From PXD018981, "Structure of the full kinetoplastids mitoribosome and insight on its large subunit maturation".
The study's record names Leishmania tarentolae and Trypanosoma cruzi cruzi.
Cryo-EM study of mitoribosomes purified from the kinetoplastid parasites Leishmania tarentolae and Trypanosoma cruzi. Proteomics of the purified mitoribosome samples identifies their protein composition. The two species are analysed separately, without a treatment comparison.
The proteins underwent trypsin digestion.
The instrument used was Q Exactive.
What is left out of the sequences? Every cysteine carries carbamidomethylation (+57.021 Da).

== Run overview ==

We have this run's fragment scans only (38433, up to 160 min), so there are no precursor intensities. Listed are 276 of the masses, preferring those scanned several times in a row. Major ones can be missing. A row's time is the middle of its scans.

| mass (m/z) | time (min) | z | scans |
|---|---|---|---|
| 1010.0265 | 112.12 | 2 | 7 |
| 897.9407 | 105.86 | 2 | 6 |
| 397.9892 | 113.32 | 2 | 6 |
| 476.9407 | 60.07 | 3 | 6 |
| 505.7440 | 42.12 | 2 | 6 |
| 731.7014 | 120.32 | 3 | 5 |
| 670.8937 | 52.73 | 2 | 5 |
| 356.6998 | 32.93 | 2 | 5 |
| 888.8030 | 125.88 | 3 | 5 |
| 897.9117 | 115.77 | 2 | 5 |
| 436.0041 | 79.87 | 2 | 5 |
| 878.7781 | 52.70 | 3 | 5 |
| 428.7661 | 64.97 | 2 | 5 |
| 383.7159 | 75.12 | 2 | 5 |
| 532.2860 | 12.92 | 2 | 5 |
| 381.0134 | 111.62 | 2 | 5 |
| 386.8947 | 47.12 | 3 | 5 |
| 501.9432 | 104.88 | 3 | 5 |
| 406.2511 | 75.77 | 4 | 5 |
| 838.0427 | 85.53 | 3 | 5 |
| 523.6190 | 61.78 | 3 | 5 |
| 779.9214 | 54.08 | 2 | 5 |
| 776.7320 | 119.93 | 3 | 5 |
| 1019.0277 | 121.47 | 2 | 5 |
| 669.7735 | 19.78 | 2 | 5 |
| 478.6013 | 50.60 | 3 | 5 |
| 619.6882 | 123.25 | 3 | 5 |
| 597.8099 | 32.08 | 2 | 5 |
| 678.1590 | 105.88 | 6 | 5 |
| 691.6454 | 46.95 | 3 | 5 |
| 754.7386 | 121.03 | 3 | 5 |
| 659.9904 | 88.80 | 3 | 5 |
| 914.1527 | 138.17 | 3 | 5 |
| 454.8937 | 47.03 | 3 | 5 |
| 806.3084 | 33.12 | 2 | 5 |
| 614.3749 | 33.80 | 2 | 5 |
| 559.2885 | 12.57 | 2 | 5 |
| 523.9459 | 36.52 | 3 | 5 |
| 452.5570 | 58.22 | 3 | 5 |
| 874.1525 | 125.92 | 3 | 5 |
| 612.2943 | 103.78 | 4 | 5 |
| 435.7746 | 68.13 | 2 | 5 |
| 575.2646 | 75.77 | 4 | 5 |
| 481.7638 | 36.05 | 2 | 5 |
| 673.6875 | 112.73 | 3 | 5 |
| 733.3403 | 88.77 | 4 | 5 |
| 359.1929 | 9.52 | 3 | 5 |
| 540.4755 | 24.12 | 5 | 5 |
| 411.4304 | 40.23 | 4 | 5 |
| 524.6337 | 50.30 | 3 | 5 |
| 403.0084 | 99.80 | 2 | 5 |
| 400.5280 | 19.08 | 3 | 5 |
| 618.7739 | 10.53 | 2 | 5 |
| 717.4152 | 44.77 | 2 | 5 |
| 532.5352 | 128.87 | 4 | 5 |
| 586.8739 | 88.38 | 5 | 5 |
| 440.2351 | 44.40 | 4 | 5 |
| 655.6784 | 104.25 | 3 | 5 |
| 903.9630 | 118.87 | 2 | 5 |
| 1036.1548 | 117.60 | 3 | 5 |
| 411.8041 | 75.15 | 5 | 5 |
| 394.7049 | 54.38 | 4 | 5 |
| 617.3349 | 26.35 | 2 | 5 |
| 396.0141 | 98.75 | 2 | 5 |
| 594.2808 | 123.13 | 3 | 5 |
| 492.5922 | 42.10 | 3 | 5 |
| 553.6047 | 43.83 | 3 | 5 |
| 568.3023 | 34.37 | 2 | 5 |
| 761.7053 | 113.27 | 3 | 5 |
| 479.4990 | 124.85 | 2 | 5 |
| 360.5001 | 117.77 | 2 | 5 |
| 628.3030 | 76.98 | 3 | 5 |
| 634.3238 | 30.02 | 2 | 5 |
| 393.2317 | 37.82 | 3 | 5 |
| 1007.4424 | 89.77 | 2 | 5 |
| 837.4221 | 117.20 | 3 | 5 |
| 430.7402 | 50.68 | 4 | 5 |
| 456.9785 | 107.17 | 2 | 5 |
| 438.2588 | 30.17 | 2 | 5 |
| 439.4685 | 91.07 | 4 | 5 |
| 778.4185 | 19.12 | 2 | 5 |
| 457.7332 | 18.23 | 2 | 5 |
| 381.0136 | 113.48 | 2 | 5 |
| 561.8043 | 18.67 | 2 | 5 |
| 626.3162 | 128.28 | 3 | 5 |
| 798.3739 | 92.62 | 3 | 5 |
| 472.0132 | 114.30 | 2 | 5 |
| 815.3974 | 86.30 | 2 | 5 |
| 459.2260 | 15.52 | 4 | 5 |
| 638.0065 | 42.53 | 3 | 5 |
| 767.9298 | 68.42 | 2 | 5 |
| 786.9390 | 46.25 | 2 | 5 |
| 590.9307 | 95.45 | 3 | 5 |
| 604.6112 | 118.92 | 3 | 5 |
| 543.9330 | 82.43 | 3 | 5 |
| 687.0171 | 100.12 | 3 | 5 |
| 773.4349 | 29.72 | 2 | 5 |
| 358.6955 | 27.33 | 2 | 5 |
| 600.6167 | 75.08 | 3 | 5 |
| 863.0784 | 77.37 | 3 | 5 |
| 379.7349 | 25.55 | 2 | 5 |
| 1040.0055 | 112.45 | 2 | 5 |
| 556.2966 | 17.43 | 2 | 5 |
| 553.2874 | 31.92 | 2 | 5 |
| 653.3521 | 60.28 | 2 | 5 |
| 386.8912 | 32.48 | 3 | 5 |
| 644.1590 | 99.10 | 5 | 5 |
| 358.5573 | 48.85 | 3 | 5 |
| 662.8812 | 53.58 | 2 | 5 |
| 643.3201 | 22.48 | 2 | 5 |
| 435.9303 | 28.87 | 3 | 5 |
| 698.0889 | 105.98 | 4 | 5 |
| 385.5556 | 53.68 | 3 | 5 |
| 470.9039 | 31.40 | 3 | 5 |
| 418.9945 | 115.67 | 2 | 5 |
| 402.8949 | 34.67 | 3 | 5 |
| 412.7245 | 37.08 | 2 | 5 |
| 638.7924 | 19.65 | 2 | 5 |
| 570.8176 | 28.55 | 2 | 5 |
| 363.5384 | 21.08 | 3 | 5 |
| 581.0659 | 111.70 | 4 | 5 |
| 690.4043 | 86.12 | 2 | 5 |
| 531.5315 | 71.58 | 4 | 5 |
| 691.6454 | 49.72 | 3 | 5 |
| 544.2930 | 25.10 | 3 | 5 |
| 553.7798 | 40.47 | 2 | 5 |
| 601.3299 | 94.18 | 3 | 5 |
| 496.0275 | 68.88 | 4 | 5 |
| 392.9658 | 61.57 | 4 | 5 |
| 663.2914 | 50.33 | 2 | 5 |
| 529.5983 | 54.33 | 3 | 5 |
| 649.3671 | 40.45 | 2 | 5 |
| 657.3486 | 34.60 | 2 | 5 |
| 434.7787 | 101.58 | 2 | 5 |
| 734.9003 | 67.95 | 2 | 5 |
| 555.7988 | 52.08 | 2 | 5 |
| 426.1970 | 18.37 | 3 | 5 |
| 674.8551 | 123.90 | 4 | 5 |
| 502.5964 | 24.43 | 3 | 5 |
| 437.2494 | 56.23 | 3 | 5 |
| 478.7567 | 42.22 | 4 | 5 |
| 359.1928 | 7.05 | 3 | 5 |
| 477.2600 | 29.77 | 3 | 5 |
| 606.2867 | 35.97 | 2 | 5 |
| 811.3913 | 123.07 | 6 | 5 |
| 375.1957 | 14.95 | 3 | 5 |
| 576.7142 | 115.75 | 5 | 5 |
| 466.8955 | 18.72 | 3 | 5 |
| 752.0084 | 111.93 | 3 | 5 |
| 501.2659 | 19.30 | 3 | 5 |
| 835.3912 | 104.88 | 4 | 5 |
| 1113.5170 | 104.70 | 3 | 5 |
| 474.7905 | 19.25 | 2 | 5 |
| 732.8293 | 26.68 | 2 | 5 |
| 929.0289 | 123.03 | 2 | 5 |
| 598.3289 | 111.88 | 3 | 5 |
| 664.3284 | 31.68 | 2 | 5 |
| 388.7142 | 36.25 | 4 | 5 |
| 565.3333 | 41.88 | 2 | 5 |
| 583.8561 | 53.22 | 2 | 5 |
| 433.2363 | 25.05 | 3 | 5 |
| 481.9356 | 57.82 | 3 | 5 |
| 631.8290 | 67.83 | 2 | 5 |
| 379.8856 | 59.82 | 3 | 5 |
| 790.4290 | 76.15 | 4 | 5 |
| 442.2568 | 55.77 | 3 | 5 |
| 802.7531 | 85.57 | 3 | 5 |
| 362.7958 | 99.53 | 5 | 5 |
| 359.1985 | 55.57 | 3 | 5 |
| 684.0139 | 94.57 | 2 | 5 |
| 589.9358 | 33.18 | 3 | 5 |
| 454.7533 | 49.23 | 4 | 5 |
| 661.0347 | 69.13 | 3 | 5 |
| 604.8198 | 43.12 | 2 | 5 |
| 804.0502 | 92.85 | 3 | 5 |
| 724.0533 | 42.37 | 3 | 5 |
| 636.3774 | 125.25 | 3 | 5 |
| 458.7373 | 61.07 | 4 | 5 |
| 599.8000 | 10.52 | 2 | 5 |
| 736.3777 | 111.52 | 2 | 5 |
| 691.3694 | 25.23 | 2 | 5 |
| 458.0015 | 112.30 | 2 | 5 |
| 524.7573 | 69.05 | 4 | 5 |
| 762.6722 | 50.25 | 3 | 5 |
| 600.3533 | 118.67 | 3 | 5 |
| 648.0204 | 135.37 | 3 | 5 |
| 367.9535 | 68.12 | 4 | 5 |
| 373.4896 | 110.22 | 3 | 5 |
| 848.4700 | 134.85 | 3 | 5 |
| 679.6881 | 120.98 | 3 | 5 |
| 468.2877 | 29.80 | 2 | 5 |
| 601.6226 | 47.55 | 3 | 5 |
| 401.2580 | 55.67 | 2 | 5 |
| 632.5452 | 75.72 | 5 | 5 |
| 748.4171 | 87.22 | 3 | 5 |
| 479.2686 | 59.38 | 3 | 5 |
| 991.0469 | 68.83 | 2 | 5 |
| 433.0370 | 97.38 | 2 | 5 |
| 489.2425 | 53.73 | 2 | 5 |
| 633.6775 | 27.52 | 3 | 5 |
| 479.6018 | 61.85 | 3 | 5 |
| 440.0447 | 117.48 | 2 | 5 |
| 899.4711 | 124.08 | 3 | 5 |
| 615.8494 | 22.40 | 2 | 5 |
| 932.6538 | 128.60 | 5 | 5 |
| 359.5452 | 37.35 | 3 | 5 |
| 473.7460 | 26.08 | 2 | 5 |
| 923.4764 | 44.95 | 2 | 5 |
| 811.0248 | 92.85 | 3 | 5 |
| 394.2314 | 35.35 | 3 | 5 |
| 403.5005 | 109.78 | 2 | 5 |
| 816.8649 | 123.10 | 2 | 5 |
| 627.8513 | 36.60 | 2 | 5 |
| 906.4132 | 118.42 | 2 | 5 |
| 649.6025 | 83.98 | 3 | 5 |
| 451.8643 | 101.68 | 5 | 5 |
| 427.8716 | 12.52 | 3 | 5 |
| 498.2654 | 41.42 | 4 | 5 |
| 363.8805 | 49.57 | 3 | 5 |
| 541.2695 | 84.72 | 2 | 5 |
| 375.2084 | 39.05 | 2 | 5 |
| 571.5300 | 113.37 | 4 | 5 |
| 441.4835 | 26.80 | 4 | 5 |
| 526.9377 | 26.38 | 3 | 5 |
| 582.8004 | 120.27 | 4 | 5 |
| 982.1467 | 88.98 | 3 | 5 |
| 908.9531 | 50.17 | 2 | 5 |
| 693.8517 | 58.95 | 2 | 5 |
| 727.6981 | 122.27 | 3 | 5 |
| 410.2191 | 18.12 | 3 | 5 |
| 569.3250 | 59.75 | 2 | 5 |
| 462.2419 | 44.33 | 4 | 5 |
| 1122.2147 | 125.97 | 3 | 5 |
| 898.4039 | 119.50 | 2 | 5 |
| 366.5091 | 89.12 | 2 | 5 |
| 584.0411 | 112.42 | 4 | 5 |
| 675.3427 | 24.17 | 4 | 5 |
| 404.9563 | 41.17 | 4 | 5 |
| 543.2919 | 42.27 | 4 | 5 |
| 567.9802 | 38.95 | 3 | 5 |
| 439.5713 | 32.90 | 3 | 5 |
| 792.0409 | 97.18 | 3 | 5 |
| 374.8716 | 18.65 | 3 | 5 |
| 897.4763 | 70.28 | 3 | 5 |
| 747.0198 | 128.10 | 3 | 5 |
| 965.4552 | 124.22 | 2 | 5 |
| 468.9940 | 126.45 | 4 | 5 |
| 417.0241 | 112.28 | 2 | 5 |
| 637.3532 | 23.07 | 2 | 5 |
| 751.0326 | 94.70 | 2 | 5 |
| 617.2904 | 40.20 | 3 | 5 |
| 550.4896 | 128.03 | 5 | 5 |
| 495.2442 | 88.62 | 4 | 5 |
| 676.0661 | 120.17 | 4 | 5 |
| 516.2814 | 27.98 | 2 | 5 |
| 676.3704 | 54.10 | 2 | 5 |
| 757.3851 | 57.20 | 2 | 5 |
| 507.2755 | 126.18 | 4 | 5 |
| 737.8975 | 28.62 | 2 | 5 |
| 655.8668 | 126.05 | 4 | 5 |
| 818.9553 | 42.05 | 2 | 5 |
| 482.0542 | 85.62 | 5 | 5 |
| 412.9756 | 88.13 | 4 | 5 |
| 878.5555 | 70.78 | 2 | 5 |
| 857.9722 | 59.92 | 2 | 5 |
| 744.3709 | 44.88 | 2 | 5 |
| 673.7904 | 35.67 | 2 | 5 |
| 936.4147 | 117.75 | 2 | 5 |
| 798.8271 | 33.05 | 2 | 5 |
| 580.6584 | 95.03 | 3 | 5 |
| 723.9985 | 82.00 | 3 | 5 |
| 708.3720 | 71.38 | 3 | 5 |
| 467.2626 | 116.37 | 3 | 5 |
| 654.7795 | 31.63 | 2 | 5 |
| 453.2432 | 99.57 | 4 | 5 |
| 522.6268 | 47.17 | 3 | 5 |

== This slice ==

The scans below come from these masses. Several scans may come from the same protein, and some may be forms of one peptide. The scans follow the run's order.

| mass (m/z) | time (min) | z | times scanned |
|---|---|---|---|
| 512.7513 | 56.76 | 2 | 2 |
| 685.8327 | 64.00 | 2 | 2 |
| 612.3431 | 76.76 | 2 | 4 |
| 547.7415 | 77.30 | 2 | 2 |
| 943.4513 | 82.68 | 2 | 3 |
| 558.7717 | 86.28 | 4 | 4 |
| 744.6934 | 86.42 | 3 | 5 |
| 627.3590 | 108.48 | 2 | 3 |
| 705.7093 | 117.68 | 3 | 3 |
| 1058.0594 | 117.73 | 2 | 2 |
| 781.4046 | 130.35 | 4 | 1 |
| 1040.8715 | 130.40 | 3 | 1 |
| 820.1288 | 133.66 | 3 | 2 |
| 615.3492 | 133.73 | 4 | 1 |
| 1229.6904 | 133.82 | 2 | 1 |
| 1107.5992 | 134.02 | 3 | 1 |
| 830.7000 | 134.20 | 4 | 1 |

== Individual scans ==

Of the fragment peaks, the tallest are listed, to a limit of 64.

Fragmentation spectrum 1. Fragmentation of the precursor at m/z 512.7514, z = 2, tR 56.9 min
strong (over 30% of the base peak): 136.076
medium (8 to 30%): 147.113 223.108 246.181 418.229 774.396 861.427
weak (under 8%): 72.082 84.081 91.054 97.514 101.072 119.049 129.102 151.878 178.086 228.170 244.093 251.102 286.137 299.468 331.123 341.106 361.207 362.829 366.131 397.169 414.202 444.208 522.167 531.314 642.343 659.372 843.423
Best hit: YSDQLGDVK, 0.99
Marked peaks: y1+ at 147.113, y2+ at 246.181, y3+ at 361.207, y4+ at 418.229, y5+ at 531.314, y6+ at 659.372, y7+ at 774.396, y8+ at 861.427, b2+ at 251.102, b3+ at 366.131, y1-H2O+ at 129.102, y2-H2O+ at 228.170, y6-NH3+ at 642.343, y8-H2O+ at 843.423, a2+ at 223.108, int. DQ at 244.093, int. LGD at 286.137, int. SDQ at 331.123, int. SDQL at 444.208, immonium V at 72.082, immonium K-NH3 at 84.081, immonium Q at 101.072, immonium Y at 136.076

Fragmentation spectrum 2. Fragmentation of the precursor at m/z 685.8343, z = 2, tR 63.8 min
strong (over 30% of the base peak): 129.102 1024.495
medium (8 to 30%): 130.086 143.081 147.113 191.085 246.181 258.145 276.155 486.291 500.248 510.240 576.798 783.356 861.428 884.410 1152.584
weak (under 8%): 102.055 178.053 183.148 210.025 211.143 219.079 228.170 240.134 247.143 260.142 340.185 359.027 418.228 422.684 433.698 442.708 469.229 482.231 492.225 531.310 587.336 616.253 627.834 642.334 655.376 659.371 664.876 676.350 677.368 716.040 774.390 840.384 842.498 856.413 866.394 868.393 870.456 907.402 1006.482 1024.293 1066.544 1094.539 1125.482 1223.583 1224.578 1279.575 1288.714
Relative to scan 1, the neutral mass is about 346.17 Da heavier. The peaks in common include scan 1's y1+, y2+, y4+, y5+, y6+, y7+ and y8+.
Best hit: SMKYSDQLGDVK, 0.99
Marked peaks: y1+ at 147.113, y2+ at 246.181, y4+ at 418.228, y5+ at 531.310, y6+ at 659.371, y7+ at 774.390, y8+ at 861.428, y9+ at 1024.495, y10+ at 1152.584, y10++ at 576.798, b2+ at 219.079, b4+ at 510.240, b10+ at 1125.482, y1-H2O+ at 129.102, y1-NH3+ at 130.086, y2-H2O+ at 228.170, y6-NH3+ at 642.334, y9-H2O+ at 1006.482, b4-H2O+ at 492.225, a2+ at 191.085
Probably co-isolated: DRLDGPETPLEK, 2+, precursor 685.35. Ions: y2+ at 276.155, y4+ at 486.291, b4+ at 500.248, y5+ at 587.336, b7+ at 783.356, y8+ at 870.456, b8+ at 884.410, b10+ at 1094.539, b11+ at 1223.583

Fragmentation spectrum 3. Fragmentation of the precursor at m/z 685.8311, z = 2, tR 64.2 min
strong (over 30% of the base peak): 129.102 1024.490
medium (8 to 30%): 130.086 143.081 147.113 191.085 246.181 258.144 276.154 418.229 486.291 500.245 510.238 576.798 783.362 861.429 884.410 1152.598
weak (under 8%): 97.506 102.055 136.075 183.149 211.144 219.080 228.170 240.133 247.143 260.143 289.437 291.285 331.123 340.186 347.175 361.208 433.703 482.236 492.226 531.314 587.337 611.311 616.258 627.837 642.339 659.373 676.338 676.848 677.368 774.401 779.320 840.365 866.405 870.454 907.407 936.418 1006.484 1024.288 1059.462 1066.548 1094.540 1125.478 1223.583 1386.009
The same precursor as scan 2 and at about the same time. The peaks in common include that scan's y4+, y5+, y6+, y7+, y8+, y9+, y10+ and y10++.
Best hit: SMKYSDQLGDVK, 0.90
Marked peaks: y1+ at 147.113, y2+ at 246.181, y3+ at 361.208, y4+ at 418.229, y5+ at 531.314, y6+ at 659.373, y7+ at 774.401, y8+ at 861.429, y9+ at 1024.490, y10+ at 1152.598, y10++ at 576.798, b2+ at 219.080, b3+ at 347.175, b4+ at 510.238, b7+ at 840.365, b10+ at 1125.478, y1-H2O+ at 129.102, y1-NH3+ at 130.086, y2-H2O+ at 228.170, y6-NH3+ at 642.339, y9-H2O+ at 1006.484, b4-H2O+ at 492.226, b8-NH3+ at 936.418, a2+ at 191.085, int. MK at 260.143, int. SDQ at 331.123, immonium Y at 136.075
Probably co-isolated: DRLDGPETPLEK, 2+, precursor 685.35. Ions: y2+ at 276.154, y4+ at 486.291, b4+ at 500.245, y5+ at 587.337, b7+ at 783.362, y8+ at 870.454, b8+ at 884.410, b10+ at 1094.540, b11+ at 1223.583

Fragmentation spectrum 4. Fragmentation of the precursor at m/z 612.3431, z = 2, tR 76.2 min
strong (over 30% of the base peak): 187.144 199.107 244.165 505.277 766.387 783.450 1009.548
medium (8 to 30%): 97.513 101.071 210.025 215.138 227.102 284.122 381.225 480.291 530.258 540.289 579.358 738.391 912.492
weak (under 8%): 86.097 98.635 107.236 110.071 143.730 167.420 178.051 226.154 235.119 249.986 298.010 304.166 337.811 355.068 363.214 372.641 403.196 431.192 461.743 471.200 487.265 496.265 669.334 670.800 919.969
Best hit: TLPEGFVVHPK, 0.99
Marked peaks: y2+ at 244.165, y3+ at 381.225, y4+ at 480.291, y5+ at 579.358, y7+ at 783.450, y8+ at 912.492, y9+ at 1009.548, y9++ at 505.277, b2+ at 215.138, y2-H2O+ at 226.154, y3-H2O+ at 363.214, y9-H2O++ at 496.265, a2+ at 187.144, int. PE-CO at 199.107, int. PE at 227.102, int. HP at 235.119, int. PEG at 284.122, int. GFV at 304.166, int. PEGF at 431.192, int. PEGFV at 530.258, immonium L/I at 86.097, immonium H at 110.071

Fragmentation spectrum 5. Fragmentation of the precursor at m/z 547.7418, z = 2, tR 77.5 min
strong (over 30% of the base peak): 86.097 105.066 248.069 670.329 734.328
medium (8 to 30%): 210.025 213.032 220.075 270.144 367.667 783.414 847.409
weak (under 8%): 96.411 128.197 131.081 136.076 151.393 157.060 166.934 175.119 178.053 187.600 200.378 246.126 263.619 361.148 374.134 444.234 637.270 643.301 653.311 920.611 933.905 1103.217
Best hit: SCIPEM(ox)WR, 0.98
Marked peaks: y1+ at 175.119, y4+ at 637.270, y5+ at 734.328, y5++ at 367.667, y6+ at 847.409, b2+ at 248.069, b3+ at 361.148, y3-CH4SO+ at 444.234, y5-CH4SO+ at 670.329, y6-CH4SO+ at 783.414, a2+ at 220.075, int. PEM(ox) at 374.134, immonium L/I at 86.097

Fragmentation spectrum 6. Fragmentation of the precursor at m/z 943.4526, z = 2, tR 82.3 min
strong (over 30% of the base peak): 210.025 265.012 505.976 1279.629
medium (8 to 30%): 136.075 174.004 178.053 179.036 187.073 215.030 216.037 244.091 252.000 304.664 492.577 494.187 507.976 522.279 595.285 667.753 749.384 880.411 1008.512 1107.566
Compared with scan 1, this peptide measures about 861.40 Da heavier. Shifted by that mass: that scan's y1+ to 1008.512 (y9+ here), y2+ to 1107.566 (y10+ here), y4+ to 1279.629 (y12+ here).
Best hit: YSDQLGDVKMESTAVSR, 0.90
Marked peaks: y7+ at 749.384, y8+ at 880.411, y9+ at 1008.512, y10+ at 1107.566, y12+ at 1279.629, b4+ at 494.187, immonium Y at 136.075

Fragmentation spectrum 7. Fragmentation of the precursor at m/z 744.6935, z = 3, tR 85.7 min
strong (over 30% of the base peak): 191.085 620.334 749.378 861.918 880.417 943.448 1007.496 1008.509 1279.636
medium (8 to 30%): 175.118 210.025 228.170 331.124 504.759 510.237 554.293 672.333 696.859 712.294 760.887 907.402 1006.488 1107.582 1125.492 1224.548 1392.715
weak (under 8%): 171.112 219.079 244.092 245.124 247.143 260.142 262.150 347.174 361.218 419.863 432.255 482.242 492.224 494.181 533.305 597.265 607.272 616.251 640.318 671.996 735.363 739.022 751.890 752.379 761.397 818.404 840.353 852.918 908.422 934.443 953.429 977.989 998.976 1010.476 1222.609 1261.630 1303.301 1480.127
Compared with scan 6, this peptide measures about 346.17 Da heavier. The peaks in common include that scan's y7+, y8+, y9+, y10+ and y12+. Shifted by that mass: scan 6's b4+ to 840.353 (b7+ here).
Best hit: SMKYSDQLGDVKMESTAVSR, 0.99
Marked peaks: y1+ at 175.118, y2+ at 262.150, y3+ at 361.218, y4+ at 432.255, y5+ at 533.305, y6+ at 620.334, y7+ at 749.378, y8+ at 880.417, y9+ at 1008.509, y9++ at 504.759, y10+ at 1107.582, y10++ at 554.293, y11+ at 1222.609, y12+ at 1279.636, y12++ at 640.318, y13+ at 1392.715, y13++ at 696.859, y14++ at 760.887, y15++ at 818.404, y16++ at 861.918, y17++ at 943.448, y18++ at 1007.496, y18+++ at 671.996, b2+ at 219.079, b3+ at 347.174, b4+ at 510.237, b5+ at 597.265, b6+ at 712.294, b7+ at 840.353, b8+ at 953.429, b10+ at 1125.492, b11+ at 1224.548, y2-NH3+ at 245.124, y14-H2O++ at 751.890, y14-NH3++ at 752.379, y16-H2O++ at 852.918, y17-H2O++ at 934.443, y18-NH3++ at 998.976, b4-H2O+ at 492.224, a2+ at 191.085, a4+ at 482.242, parent-NH3+++ at 739.022, int. LG at 171.112, int. VK at 228.170, int. DQ at 244.092, int. MK at 260.142, int. SDQ at 331.124

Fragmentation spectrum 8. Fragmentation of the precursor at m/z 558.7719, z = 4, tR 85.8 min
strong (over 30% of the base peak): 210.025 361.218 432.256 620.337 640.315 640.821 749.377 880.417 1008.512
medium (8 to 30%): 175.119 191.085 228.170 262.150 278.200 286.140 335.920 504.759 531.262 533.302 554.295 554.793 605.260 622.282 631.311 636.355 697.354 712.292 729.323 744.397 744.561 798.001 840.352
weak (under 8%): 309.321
Same neutral mass as scan 7, in a different charge state and at about the same time. The peaks in common include scan 7's y5+, y6+, y7+, y8+, y9+, y9++, y10++ and y12++.
Best hit: SMKYSDQLGDVKMESTAVSR, 0.99
Marked peaks: y1+ at 175.119, y2+ at 262.150, y3+ at 361.218, y4+ at 432.256, y5+ at 533.302, y6+ at 620.337, y7+ at 749.377, y8+ at 880.417, y9+ at 1008.512, y9++ at 504.759, y10++ at 554.295, y12++ at 640.315, b6+ at 712.292, b7+ at 840.352, y12-H2O++ at 631.311, a2+ at 191.085, int. VK at 228.170, int. LGD at 286.140, y10++ iso1 at 554.793, y12++ iso1 at 640.821

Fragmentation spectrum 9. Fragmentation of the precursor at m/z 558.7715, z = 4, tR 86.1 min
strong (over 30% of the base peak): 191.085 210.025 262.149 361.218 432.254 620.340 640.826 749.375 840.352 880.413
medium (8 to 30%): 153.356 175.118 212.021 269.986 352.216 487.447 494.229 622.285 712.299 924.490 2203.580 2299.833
Same precursor as scan 8 and at about the same time. Recurring here: that scan's b7+, y1+, y2+, y3+, y4+, y6+, y7+ and y8+.
Best hit: SMKYSDQLGDVKMESTAVSR, 0.90
Marked peaks: y1+ at 175.118, y2+ at 262.149, y3+ at 361.218, y4+ at 432.254, y6+ at 620.340, y7+ at 749.375, y8+ at 880.413, b6+ at 712.299, b7+ at 840.352, a2+ at 191.085

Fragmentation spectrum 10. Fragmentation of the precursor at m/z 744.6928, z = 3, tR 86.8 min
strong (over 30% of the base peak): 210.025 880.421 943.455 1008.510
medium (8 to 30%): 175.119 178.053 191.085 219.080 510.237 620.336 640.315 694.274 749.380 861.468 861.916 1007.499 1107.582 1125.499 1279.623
Same neutral mass as scan 9, at another charge. The peaks in common include scan 9's y1+, y6+, y7+ and y8+.
Best hit: SMKYSDQLGDVKMESTAVSR, 0.99
Marked peaks: y1+ at 175.119, y6+ at 620.336, y7+ at 749.380, y8+ at 880.421, y9+ at 1008.510, y10+ at 1107.582, y12+ at 1279.623, y12++ at 640.315, y16++ at 861.916, y17++ at 943.455, y18++ at 1007.499, b2+ at 219.080, b4+ at 510.237, b10+ at 1125.499, b6-H2O+ at 694.274, a2+ at 191.085

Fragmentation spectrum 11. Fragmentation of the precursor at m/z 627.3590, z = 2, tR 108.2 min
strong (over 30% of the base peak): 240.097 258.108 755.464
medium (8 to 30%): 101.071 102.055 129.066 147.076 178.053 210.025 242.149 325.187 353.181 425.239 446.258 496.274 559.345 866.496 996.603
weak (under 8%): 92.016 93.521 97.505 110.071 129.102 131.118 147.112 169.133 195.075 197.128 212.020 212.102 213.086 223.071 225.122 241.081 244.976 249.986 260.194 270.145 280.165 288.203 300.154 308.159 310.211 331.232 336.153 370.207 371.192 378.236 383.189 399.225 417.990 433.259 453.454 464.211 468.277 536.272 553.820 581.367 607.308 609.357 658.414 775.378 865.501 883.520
Best hit: EQLQPVLDALK, 0.99
Marked peaks: y1+ at 147.112, y2+ at 260.194, y3+ at 331.232, y4+ at 446.258, y5+ at 559.345, y6+ at 658.414, y7+ at 755.464, y7++ at 378.236, y8+ at 883.520, y9+ at 996.603, b2+ at 258.108, b3+ at 371.192, y1-H2O+ at 129.102, y8-H2O+ at 865.501, y8-NH3+ at 866.496, y8-H2O++ at 433.259, b2-H2O+ at 240.097, b2-NH3+ at 241.081, b3-H2O+ at 353.181, a1+ at 102.055, int. PV-CO at 169.133, int. PV at 197.128, int. QL at 242.149, int. LDA at 300.154, int. PVL at 310.211, int. QPV at 325.187, int. QLQ at 370.207, int. VLDA at 399.225, int. PVLD at 425.239, int. PVLDA at 496.274, int. PVLDAL at 609.357, immonium Q at 101.071

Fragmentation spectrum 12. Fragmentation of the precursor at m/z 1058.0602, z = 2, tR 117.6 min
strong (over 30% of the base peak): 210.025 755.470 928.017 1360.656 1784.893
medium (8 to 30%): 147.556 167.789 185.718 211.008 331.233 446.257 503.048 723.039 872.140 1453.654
Compared with scan 11, the neutral mass is about 861.40 Da heavier. The peaks in common include that scan's y3+, y4+ and y7+.
Best hit: MESTAVSREQLQPVLDALK, 0.60
Marked peaks: y3+ at 331.233, y4+ at 446.257, y7+ at 755.470, y17++ at 928.017, b12+ at 1360.656, b16+ at 1784.893

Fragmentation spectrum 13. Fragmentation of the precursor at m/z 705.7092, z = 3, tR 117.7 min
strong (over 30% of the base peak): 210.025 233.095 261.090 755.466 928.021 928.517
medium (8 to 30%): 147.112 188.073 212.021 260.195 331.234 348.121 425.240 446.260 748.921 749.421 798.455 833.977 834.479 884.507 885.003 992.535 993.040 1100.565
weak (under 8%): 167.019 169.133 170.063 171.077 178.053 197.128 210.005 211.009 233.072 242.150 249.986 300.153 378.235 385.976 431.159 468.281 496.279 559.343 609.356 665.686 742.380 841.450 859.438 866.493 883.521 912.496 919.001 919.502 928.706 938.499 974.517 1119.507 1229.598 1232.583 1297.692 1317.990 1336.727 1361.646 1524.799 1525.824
Against scan 11, this peptide measures about 861.40 Da heavier. Recurring here: scan 11's y1+, y2+, y3+, y4+, y5+, y7+, y7++ and y8+. Shifted by that mass: scan 11's b2+ to 1119.507 (b10+ here), b3+ to 1232.583 (b11+ here).
Best hit: MESTAVSREQLQPVLDALK, 0.99
Marked peaks: y1+ at 147.112, y2+ at 260.195, y3+ at 331.234, y4+ at 446.260, y5+ at 559.343, y7+ at 755.466, y7++ at 378.235, y8+ at 883.521, y13++ at 748.921, y14++ at 798.455, y15++ at 833.977, y16++ at 884.507, y17++ at 928.021, y18++ at 992.535, b2+ at 261.090, b3+ at 348.121, b10+ at 1119.507, b11+ at 1232.583, y8-NH3+ at 866.493, y17-H2O++ at 919.001, y17-NH3++ at 919.502, b4-H2O+ at 431.159, a2+ at 233.095, int. PV-CO at 169.133, int. PV at 197.128, int. QL at 242.150, int. LDA at 300.153, int. PVLD at 425.240, int. PVLDAL at 609.356, y13++ iso1 at 749.421, y15++ iso1 at 834.479, y16++ iso1 at 885.003, y17++ iso1 at 928.517, y18++ iso1 at 993.040

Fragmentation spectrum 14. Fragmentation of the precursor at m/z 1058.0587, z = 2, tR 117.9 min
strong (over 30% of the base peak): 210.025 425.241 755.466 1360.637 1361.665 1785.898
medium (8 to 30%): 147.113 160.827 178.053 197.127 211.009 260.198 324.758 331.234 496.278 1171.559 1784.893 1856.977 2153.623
The same neutral mass as scan 13, in a different charge state and at about the same time. Shared peaks include scan 13's y1+, y2+, y3+ and y7+.
Best hit: MESTAVSREQLQPVLDALK, 0.60
Marked peaks: y1+ at 147.113, y2+ at 260.198, y3+ at 331.234, y7+ at 755.466, b12+ at 1360.637, b16+ at 1784.893, int. PVLD at 425.241, int. PVLDA at 496.278, b16+ iso1 at 1785.898

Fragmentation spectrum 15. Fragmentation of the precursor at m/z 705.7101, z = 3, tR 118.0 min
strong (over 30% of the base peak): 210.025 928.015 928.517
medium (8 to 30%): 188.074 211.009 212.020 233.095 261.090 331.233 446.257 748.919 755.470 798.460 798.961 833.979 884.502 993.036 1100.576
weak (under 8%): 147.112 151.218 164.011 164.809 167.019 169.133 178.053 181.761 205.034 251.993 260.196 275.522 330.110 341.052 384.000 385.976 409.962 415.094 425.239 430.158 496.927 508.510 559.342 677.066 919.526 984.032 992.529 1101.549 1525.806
Same precursor as scan 13 and at about the same time. Recurring here: that scan's y5+, y7+, y13++, y14++, y15++, y16++, y17++ and y18++.
Best hit: MESTAVSREQLQPVLDALK, 0.99
Marked peaks: y1+ at 147.112, y2+ at 260.196, y3+ at 331.233, y4+ at 446.257, y5+ at 559.342, y7+ at 755.470, y13++ at 748.919, y14++ at 798.460, y15++ at 833.979, y16++ at 884.502, y17++ at 928.015, y18++ at 992.529, b2+ at 261.090, y18-NH3++ at 984.032, b3-H2O+ at 330.110, a2+ at 233.095, int. PVLD at 425.239, y14++ iso1 at 798.961, y17++ iso1 at 928.517, y18++ iso1 at 993.036

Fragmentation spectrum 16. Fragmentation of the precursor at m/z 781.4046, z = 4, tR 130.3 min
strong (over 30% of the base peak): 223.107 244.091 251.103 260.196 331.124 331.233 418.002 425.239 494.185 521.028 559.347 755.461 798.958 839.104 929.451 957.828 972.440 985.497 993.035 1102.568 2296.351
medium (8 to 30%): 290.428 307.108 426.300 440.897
Best hit: YSDQLGDVKMESTAVSREQLQPVLDALK via the M+2 peak, 0.45; YSDQLGDVKMESTAVSREQLQ(deam)PVLDALK via the M+1 peak, 0.05; YSDQLGDVKMESTAVSREQ(deam)LQPVLDALK via the M+1 peak, 0.05
Marked peaks (first sequence): y2+ at 260.196, y3+ at 331.233, y5+ at 559.347, y7+ at 755.461, b2+ at 251.103, b4+ at 494.185, a2+ at 223.107, int. SDQ at 331.124, int. PVLD at 425.239

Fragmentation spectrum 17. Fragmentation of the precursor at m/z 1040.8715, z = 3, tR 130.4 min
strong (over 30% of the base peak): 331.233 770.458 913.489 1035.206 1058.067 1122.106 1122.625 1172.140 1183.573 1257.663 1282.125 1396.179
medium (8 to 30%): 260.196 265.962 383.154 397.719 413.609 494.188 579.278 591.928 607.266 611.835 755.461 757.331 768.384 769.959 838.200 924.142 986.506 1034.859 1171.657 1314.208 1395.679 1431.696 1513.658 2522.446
Compared with scan 15, the neutral mass is about 1005.48 Da heavier. The peaks in common include scan 15's y2+, y3+ and y7+.
Best hit: YSDQLGDVKMESTAVSREQLQPVLDALK, 0.90
Marked peaks: y2+ at 260.196, y3+ at 331.233, y7+ at 755.461, y19++ at 1058.067, y20++ at 1122.106, y23++ at 1257.663, y24++ at 1314.208, y27+++ at 986.506, b4+ at 494.188, b5+ at 607.266, b21++ at 1183.573, b25++ at 1395.679, a5+ at 579.278, parent-H2O+++ at 1034.859, b25++ iso1 at 1396.179

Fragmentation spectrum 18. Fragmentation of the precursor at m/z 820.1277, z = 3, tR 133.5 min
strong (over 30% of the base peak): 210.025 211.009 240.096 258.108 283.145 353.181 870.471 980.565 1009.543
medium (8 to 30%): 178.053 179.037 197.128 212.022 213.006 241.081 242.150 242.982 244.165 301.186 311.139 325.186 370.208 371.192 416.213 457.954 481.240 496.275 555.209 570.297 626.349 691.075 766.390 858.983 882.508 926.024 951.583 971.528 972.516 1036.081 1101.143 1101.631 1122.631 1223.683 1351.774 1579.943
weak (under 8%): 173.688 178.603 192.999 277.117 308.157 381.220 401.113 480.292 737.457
Relative to scan 11, the neutral mass is about 1204.66 Da heavier. Shared peaks include scan 11's b2+ and b3+. Moved by the same mass, divided by the ion's charge: that scan's y1+ to 1351.774 (y12+ here), y7++ to 980.565 (y18++ here).
Best hit: EQLQPVLDALKTLPEGFVVHPK, 0.99
Marked peaks: y2+ at 244.165, y3+ at 381.220, y4+ at 480.292, y9+ at 1009.543, y10+ at 1122.631, y11+ at 1223.683, y12+ at 1351.774, y16++ at 882.508, y18++ at 980.565, y20++ at 1101.143, b2+ at 258.108, b3+ at 371.192, y9-H2O++ at 496.275, y19-NH3++ at 1036.081, b2-H2O+ at 240.096, b2-NH3+ at 241.081, b3-H2O+ at 353.181, b4-H2O+ at 481.240, int. PV at 197.128, int. QL at 242.150, int. QPV at 325.186, int. QLQ at 370.208

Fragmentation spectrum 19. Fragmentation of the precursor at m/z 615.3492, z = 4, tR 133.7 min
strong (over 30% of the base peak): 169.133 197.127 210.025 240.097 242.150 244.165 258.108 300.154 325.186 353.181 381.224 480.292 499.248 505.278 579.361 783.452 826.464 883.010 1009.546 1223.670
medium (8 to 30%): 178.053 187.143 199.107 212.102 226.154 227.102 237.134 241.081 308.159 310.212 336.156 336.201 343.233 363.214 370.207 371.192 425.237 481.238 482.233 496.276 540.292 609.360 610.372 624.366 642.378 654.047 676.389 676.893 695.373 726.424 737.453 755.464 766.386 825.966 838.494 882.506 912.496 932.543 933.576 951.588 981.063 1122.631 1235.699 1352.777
The same neutral mass as scan 18, in a different charge state and at about the same time. The peaks in common include that scan's b3+, y2+, y3+, y4+, y9+, y10+, y11+ and y16++.
Best hit: EQLQPVLDALKTLPEGFVVHPK, 0.99
Marked peaks: y2+ at 244.165, y3+ at 381.224, y4+ at 480.292, y5+ at 579.361, y6+ at 726.424, y7+ at 783.452, y8+ at 912.496, y9+ at 1009.546, y9++ at 505.278, y10+ at 1122.631, y11+ at 1223.670, y12++ at 676.389, y15++ at 825.966, y16++ at 882.506, y18+++ at 654.047, b2+ at 258.108, b3+ at 371.192, b4+ at 499.248, b6+ at 695.373, b11+ at 1235.699, y2-H2O+ at 226.154, y3-H2O+ at 363.214, y9-H2O++ at 496.276, b2-H2O+ at 240.097, b2-NH3+ at 241.081, b3-H2O+ at 353.181, b4-H2O+ at 481.238, int. PV-CO at 169.133, int. PV at 197.127, int. PE-CO at 199.107, int. PE at 227.102, int. VH at 237.134, int. QL at 242.150, int. LDA at 300.154, int. PVL at 310.212, int. QPV at 325.186, int. VVH at 336.201, int. LKT at 343.233, int. QLQ at 370.207, int. PVLD at 425.237, int. PVLDAL at 609.360, y12++ iso1 at 676.893, y16++ iso1 at 883.010

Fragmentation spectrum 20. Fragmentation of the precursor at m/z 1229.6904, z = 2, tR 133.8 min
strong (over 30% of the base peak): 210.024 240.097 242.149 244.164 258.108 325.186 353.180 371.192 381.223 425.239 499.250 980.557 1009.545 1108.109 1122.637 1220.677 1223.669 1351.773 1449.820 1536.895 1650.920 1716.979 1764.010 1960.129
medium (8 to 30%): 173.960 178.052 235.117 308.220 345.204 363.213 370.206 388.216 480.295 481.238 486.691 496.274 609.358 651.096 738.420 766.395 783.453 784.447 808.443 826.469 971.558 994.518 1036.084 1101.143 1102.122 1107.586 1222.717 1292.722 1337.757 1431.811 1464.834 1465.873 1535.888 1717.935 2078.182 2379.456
The same neutral mass as scan 19, in a different charge state and at about the same time. Recurring here: scan 19's b4+, y2+, y3+, y4+, y7+, y9+, y10+ and y11+.
Best hit: EQLQPVLDALKTLPEGFVVHPK, 0.99
Marked peaks: y2+ at 244.164, y3+ at 381.223, y4+ at 480.295, y7+ at 783.453, y9+ at 1009.545, y10+ at 1122.637, y11+ at 1223.669, y12+ at 1351.773, y13+ at 1464.834, y14+ at 1535.888, y15+ at 1650.920, y16+ at 1764.010, y18+ at 1960.129, y18++ at 980.557, y20++ at 1101.143, b2+ at 258.108, b3+ at 371.192, b4+ at 499.250, b7+ at 808.443, b9+ at 994.518, b10+ at 1107.586, b13+ at 1449.820, b19+ at 2078.182, b20++ at 1108.109, y3-H2O+ at 363.213, y18-H2O++ at 971.558, y19-NH3++ at 1036.084, b2-H2O+ at 240.097, b3-H2O+ at 353.180, b4-H2O+ at 481.238, b11-H2O++ at 609.358, b13-H2O+ at 1431.811, parent-H2O++ at 1220.677, int. HP at 235.117, int. QL at 242.149, int. QPV at 325.186, int. QLQ at 370.206, int. PVLD at 425.239, int. PVLDA at 496.274, y14+ iso1 at 1536.895

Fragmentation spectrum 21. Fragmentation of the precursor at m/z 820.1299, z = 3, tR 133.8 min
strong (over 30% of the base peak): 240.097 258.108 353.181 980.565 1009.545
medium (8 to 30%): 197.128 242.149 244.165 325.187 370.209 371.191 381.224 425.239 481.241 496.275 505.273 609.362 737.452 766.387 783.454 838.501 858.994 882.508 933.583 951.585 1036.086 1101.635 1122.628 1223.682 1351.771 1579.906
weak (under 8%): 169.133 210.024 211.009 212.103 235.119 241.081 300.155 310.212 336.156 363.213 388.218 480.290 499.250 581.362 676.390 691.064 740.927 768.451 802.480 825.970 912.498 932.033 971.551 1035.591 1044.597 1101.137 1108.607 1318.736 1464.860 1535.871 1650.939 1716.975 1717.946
The same neutral mass as scan 19, at another charge and at about the same time. The peaks in common include that scan's y8+, y9+, y9++, y10+, y11+, y12++, y15++ and y16++.
Best hit: EQLQPVLDALKTLPEGFVVHPK, 0.99
Marked peaks: y2+ at 244.165, y3+ at 381.224, y4+ at 480.290, y7+ at 783.454, y8+ at 912.498, y9+ at 1009.545, y9++ at 505.273, y10+ at 1122.628, y11+ at 1223.682, y12+ at 1351.771, y12++ at 676.390, y13+ at 1464.860, y14++ at 768.451, y15+ at 1650.939, y15++ at 825.970, y16++ at 882.508, y17++ at 932.033, y18++ at 980.565, y19++ at 1044.597, y20++ at 1101.137, b2+ at 258.108, b3+ at 371.191, b4+ at 499.250, y3-H2O+ at 363.213, y9-H2O++ at 496.275, y18-H2O++ at 971.551, y19-H2O++ at 1035.591, y19-NH3++ at 1036.086, b2-H2O+ at 240.097, b2-NH3+ at 241.081, b3-H2O+ at 353.181, b4-H2O+ at 481.241, b12-H2O+ at 1318.736, int. PV-CO at 169.133, int. PV at 197.128, int. HP at 235.119, int. QL at 242.149, int. LDA at 300.155, int. PVL at 310.212, int. QPV at 325.187, int. QLQ at 370.209, int. PVLD at 425.239, int. PVLDAL at 609.362, y20++ iso1 at 1101.635

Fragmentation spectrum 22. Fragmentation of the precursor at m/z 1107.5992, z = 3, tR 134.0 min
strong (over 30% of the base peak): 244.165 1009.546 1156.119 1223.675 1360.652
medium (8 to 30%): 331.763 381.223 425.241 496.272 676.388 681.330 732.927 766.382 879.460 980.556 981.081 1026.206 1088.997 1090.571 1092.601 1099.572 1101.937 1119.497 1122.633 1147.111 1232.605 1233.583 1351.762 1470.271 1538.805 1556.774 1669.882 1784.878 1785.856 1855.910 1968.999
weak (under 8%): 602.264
Best hit: MESTAVSREQLQPVLDALKTLPEGFVVHPK via the M+1 peak, 0.90
Marked peaks: y2+ at 244.165, y3+ at 381.223, y9+ at 1009.546, y10+ at 1122.633, y11+ at 1223.675, y12+ at 1351.762, y12++ at 676.388, y13++ at 732.927, y18++ at 980.556, b10+ at 1119.497, b11+ at 1232.605, b12+ at 1360.652, b14+ at 1556.774, b15+ at 1669.882, b16+ at 1784.878, b17+ at 1855.910, b18+ at 1968.999, b20++ at 1099.572, b21++ at 1156.119, b27++ at 1470.271, b28++ at 1538.805, y9-H2O++ at 496.272, b20-H2O++ at 1090.571, b21-H2O++ at 1147.111, int. PVLD at 425.241

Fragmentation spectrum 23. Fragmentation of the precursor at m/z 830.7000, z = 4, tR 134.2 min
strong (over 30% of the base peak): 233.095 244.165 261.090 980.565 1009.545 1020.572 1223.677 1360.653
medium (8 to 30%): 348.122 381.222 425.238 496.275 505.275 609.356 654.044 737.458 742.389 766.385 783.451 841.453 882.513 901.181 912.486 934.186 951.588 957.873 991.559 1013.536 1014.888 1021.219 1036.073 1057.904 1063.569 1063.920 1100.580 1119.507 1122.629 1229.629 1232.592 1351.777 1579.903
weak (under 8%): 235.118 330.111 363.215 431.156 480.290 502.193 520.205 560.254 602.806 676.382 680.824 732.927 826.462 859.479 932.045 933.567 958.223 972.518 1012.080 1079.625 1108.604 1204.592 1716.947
Relative to scan 21, the neutral mass is about 861.40 Da heavier. Recurring here: scan 21's y9++, y10+, y11+, y12+, y12++, y16++, y17++ and y18++. Shifted by that mass: that scan's b2+ to 1119.507 (b10+ here), b3+ to 1232.592 (b11+ here), b4+ to 1360.653 (b12+ here).
Best hit: MESTAVSREQLQPVLDALKTLPEGFVVHPK, 0.99
Marked peaks: y2+ at 244.165, y3+ at 381.222, y4+ at 480.290, y7+ at 783.451, y8+ at 912.486, y9+ at 1009.545, y9++ at 505.275, y10+ at 1122.629, y11+ at 1223.677, y12+ at 1351.777, y12++ at 676.382, y13++ at 732.927, y16++ at 882.513, y17++ at 932.045, y18++ at 980.565, y18+++ at 654.044, y24+++ at 901.181, y25+++ at 934.186, y26+++ at 957.873, y27+++ at 991.559, y28+++ at 1020.572, y29+++ at 1063.569, b2+ at 261.090, b3+ at 348.122, b5+ at 520.205, b10+ at 1119.507, b10++ at 560.254, b11+ at 1232.592, b12+ at 1360.653, b12++ at 680.824, y3-H2O+ at 363.215, y9-H2O++ at 496.275, y19-NH3++ at 1036.073, b3-H2O+ at 330.111, b4-H2O+ at 431.156, b5-H2O+ at 502.193, a2+ at 233.095, a11+ at 1204.592, int. HP at 235.118, int. PVLD at 425.238, int. PVLDAL at 609.356

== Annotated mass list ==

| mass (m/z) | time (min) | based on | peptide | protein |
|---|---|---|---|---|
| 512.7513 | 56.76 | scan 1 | YSDQLGDVK | oxoglutarate dehydrogenase (succinyl-transferring) (A0A2V2WJP5) |
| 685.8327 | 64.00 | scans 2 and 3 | SMKYSDQLGDVK | oxoglutarate dehydrogenase (succinyl-transferring) (A0A2V2WJP5) |
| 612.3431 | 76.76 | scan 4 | TLPEGFVVHPK | oxoglutarate dehydrogenase (succinyl-transferring) (A0A2V2WJP5) |
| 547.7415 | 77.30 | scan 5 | SCIPEM(ox)WR | oxoglutarate dehydrogenase (succinyl-transferring) (A0A2V2WJP5) |
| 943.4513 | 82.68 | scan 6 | YSDQLGDVKMESTAVSR | oxoglutarate dehydrogenase (succinyl-transferring) (A0A2V2WJP5) |
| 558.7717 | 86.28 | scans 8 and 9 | SMKYSDQLGDVKMESTAVSR | oxoglutarate dehydrogenase (succinyl-transferring) (A0A2V2WJP5) |
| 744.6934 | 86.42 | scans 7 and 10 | SMKYSDQLGDVKMESTAVSR | oxoglutarate dehydrogenase (succinyl-transferring) (A0A2V2WJP5) |
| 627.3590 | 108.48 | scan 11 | EQLQPVLDALK | oxoglutarate dehydrogenase (succinyl-transferring) (A0A2V2WJP5) |
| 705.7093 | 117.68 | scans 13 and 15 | MESTAVSREQLQPVLDALK | oxoglutarate dehydrogenase (succinyl-transferring) (A0A2V2WJP5) |
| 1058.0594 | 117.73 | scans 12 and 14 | MESTAVSREQLQPVLDALK (uncertain) | oxoglutarate dehydrogenase (succinyl-transferring) (A0A2V2WJP5), if the peptide is right |
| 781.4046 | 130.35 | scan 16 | YSDQLGDVKMESTAVSREQLQPVLDALK via the M+2 peak (only a guess) | oxoglutarate dehydrogenase (succinyl-transferring) (A0A2V2WJP5), if the peptide is right |
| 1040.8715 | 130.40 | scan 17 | YSDQLGDVKMESTAVSREQLQPVLDALK | oxoglutarate dehydrogenase (succinyl-transferring) (A0A2V2WJP5) |
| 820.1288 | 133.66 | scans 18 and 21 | EQLQPVLDALKTLPEGFVVHPK | oxoglutarate dehydrogenase (succinyl-transferring) (A0A2V2WJP5) |
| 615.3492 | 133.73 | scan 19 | EQLQPVLDALKTLPEGFVVHPK | oxoglutarate dehydrogenase (succinyl-transferring) (A0A2V2WJP5) |
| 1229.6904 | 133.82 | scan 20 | EQLQPVLDALKTLPEGFVVHPK | oxoglutarate dehydrogenase (succinyl-transferring) (A0A2V2WJP5) |
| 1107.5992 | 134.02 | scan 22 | MESTAVSREQLQPVLDALKTLPEGFVVHPK via the M+1 peak | oxoglutarate dehydrogenase (succinyl-transferring) (A0A2V2WJP5) |
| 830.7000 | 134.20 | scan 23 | MESTAVSREQLQPVLDALKTLPEGFVVHPK | oxoglutarate dehydrogenase (succinyl-transferring) (A0A2V2WJP5) |

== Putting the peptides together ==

- Scans 1, 2, 3, 4, 5, 6, 7, 8, 9, 10, 11, 13, 15, 17, 18, 19, 20, 21, 22 and 23: 11 peptides of oxoglutarate dehydrogenase (succinyl-transferring) (C3747_85g203, A0A2V2WJP5, Trypanosoma cruzi). These scans cover residues 587-636 of its 1006 residues. Scans 12, 14 and 16 may belong here too.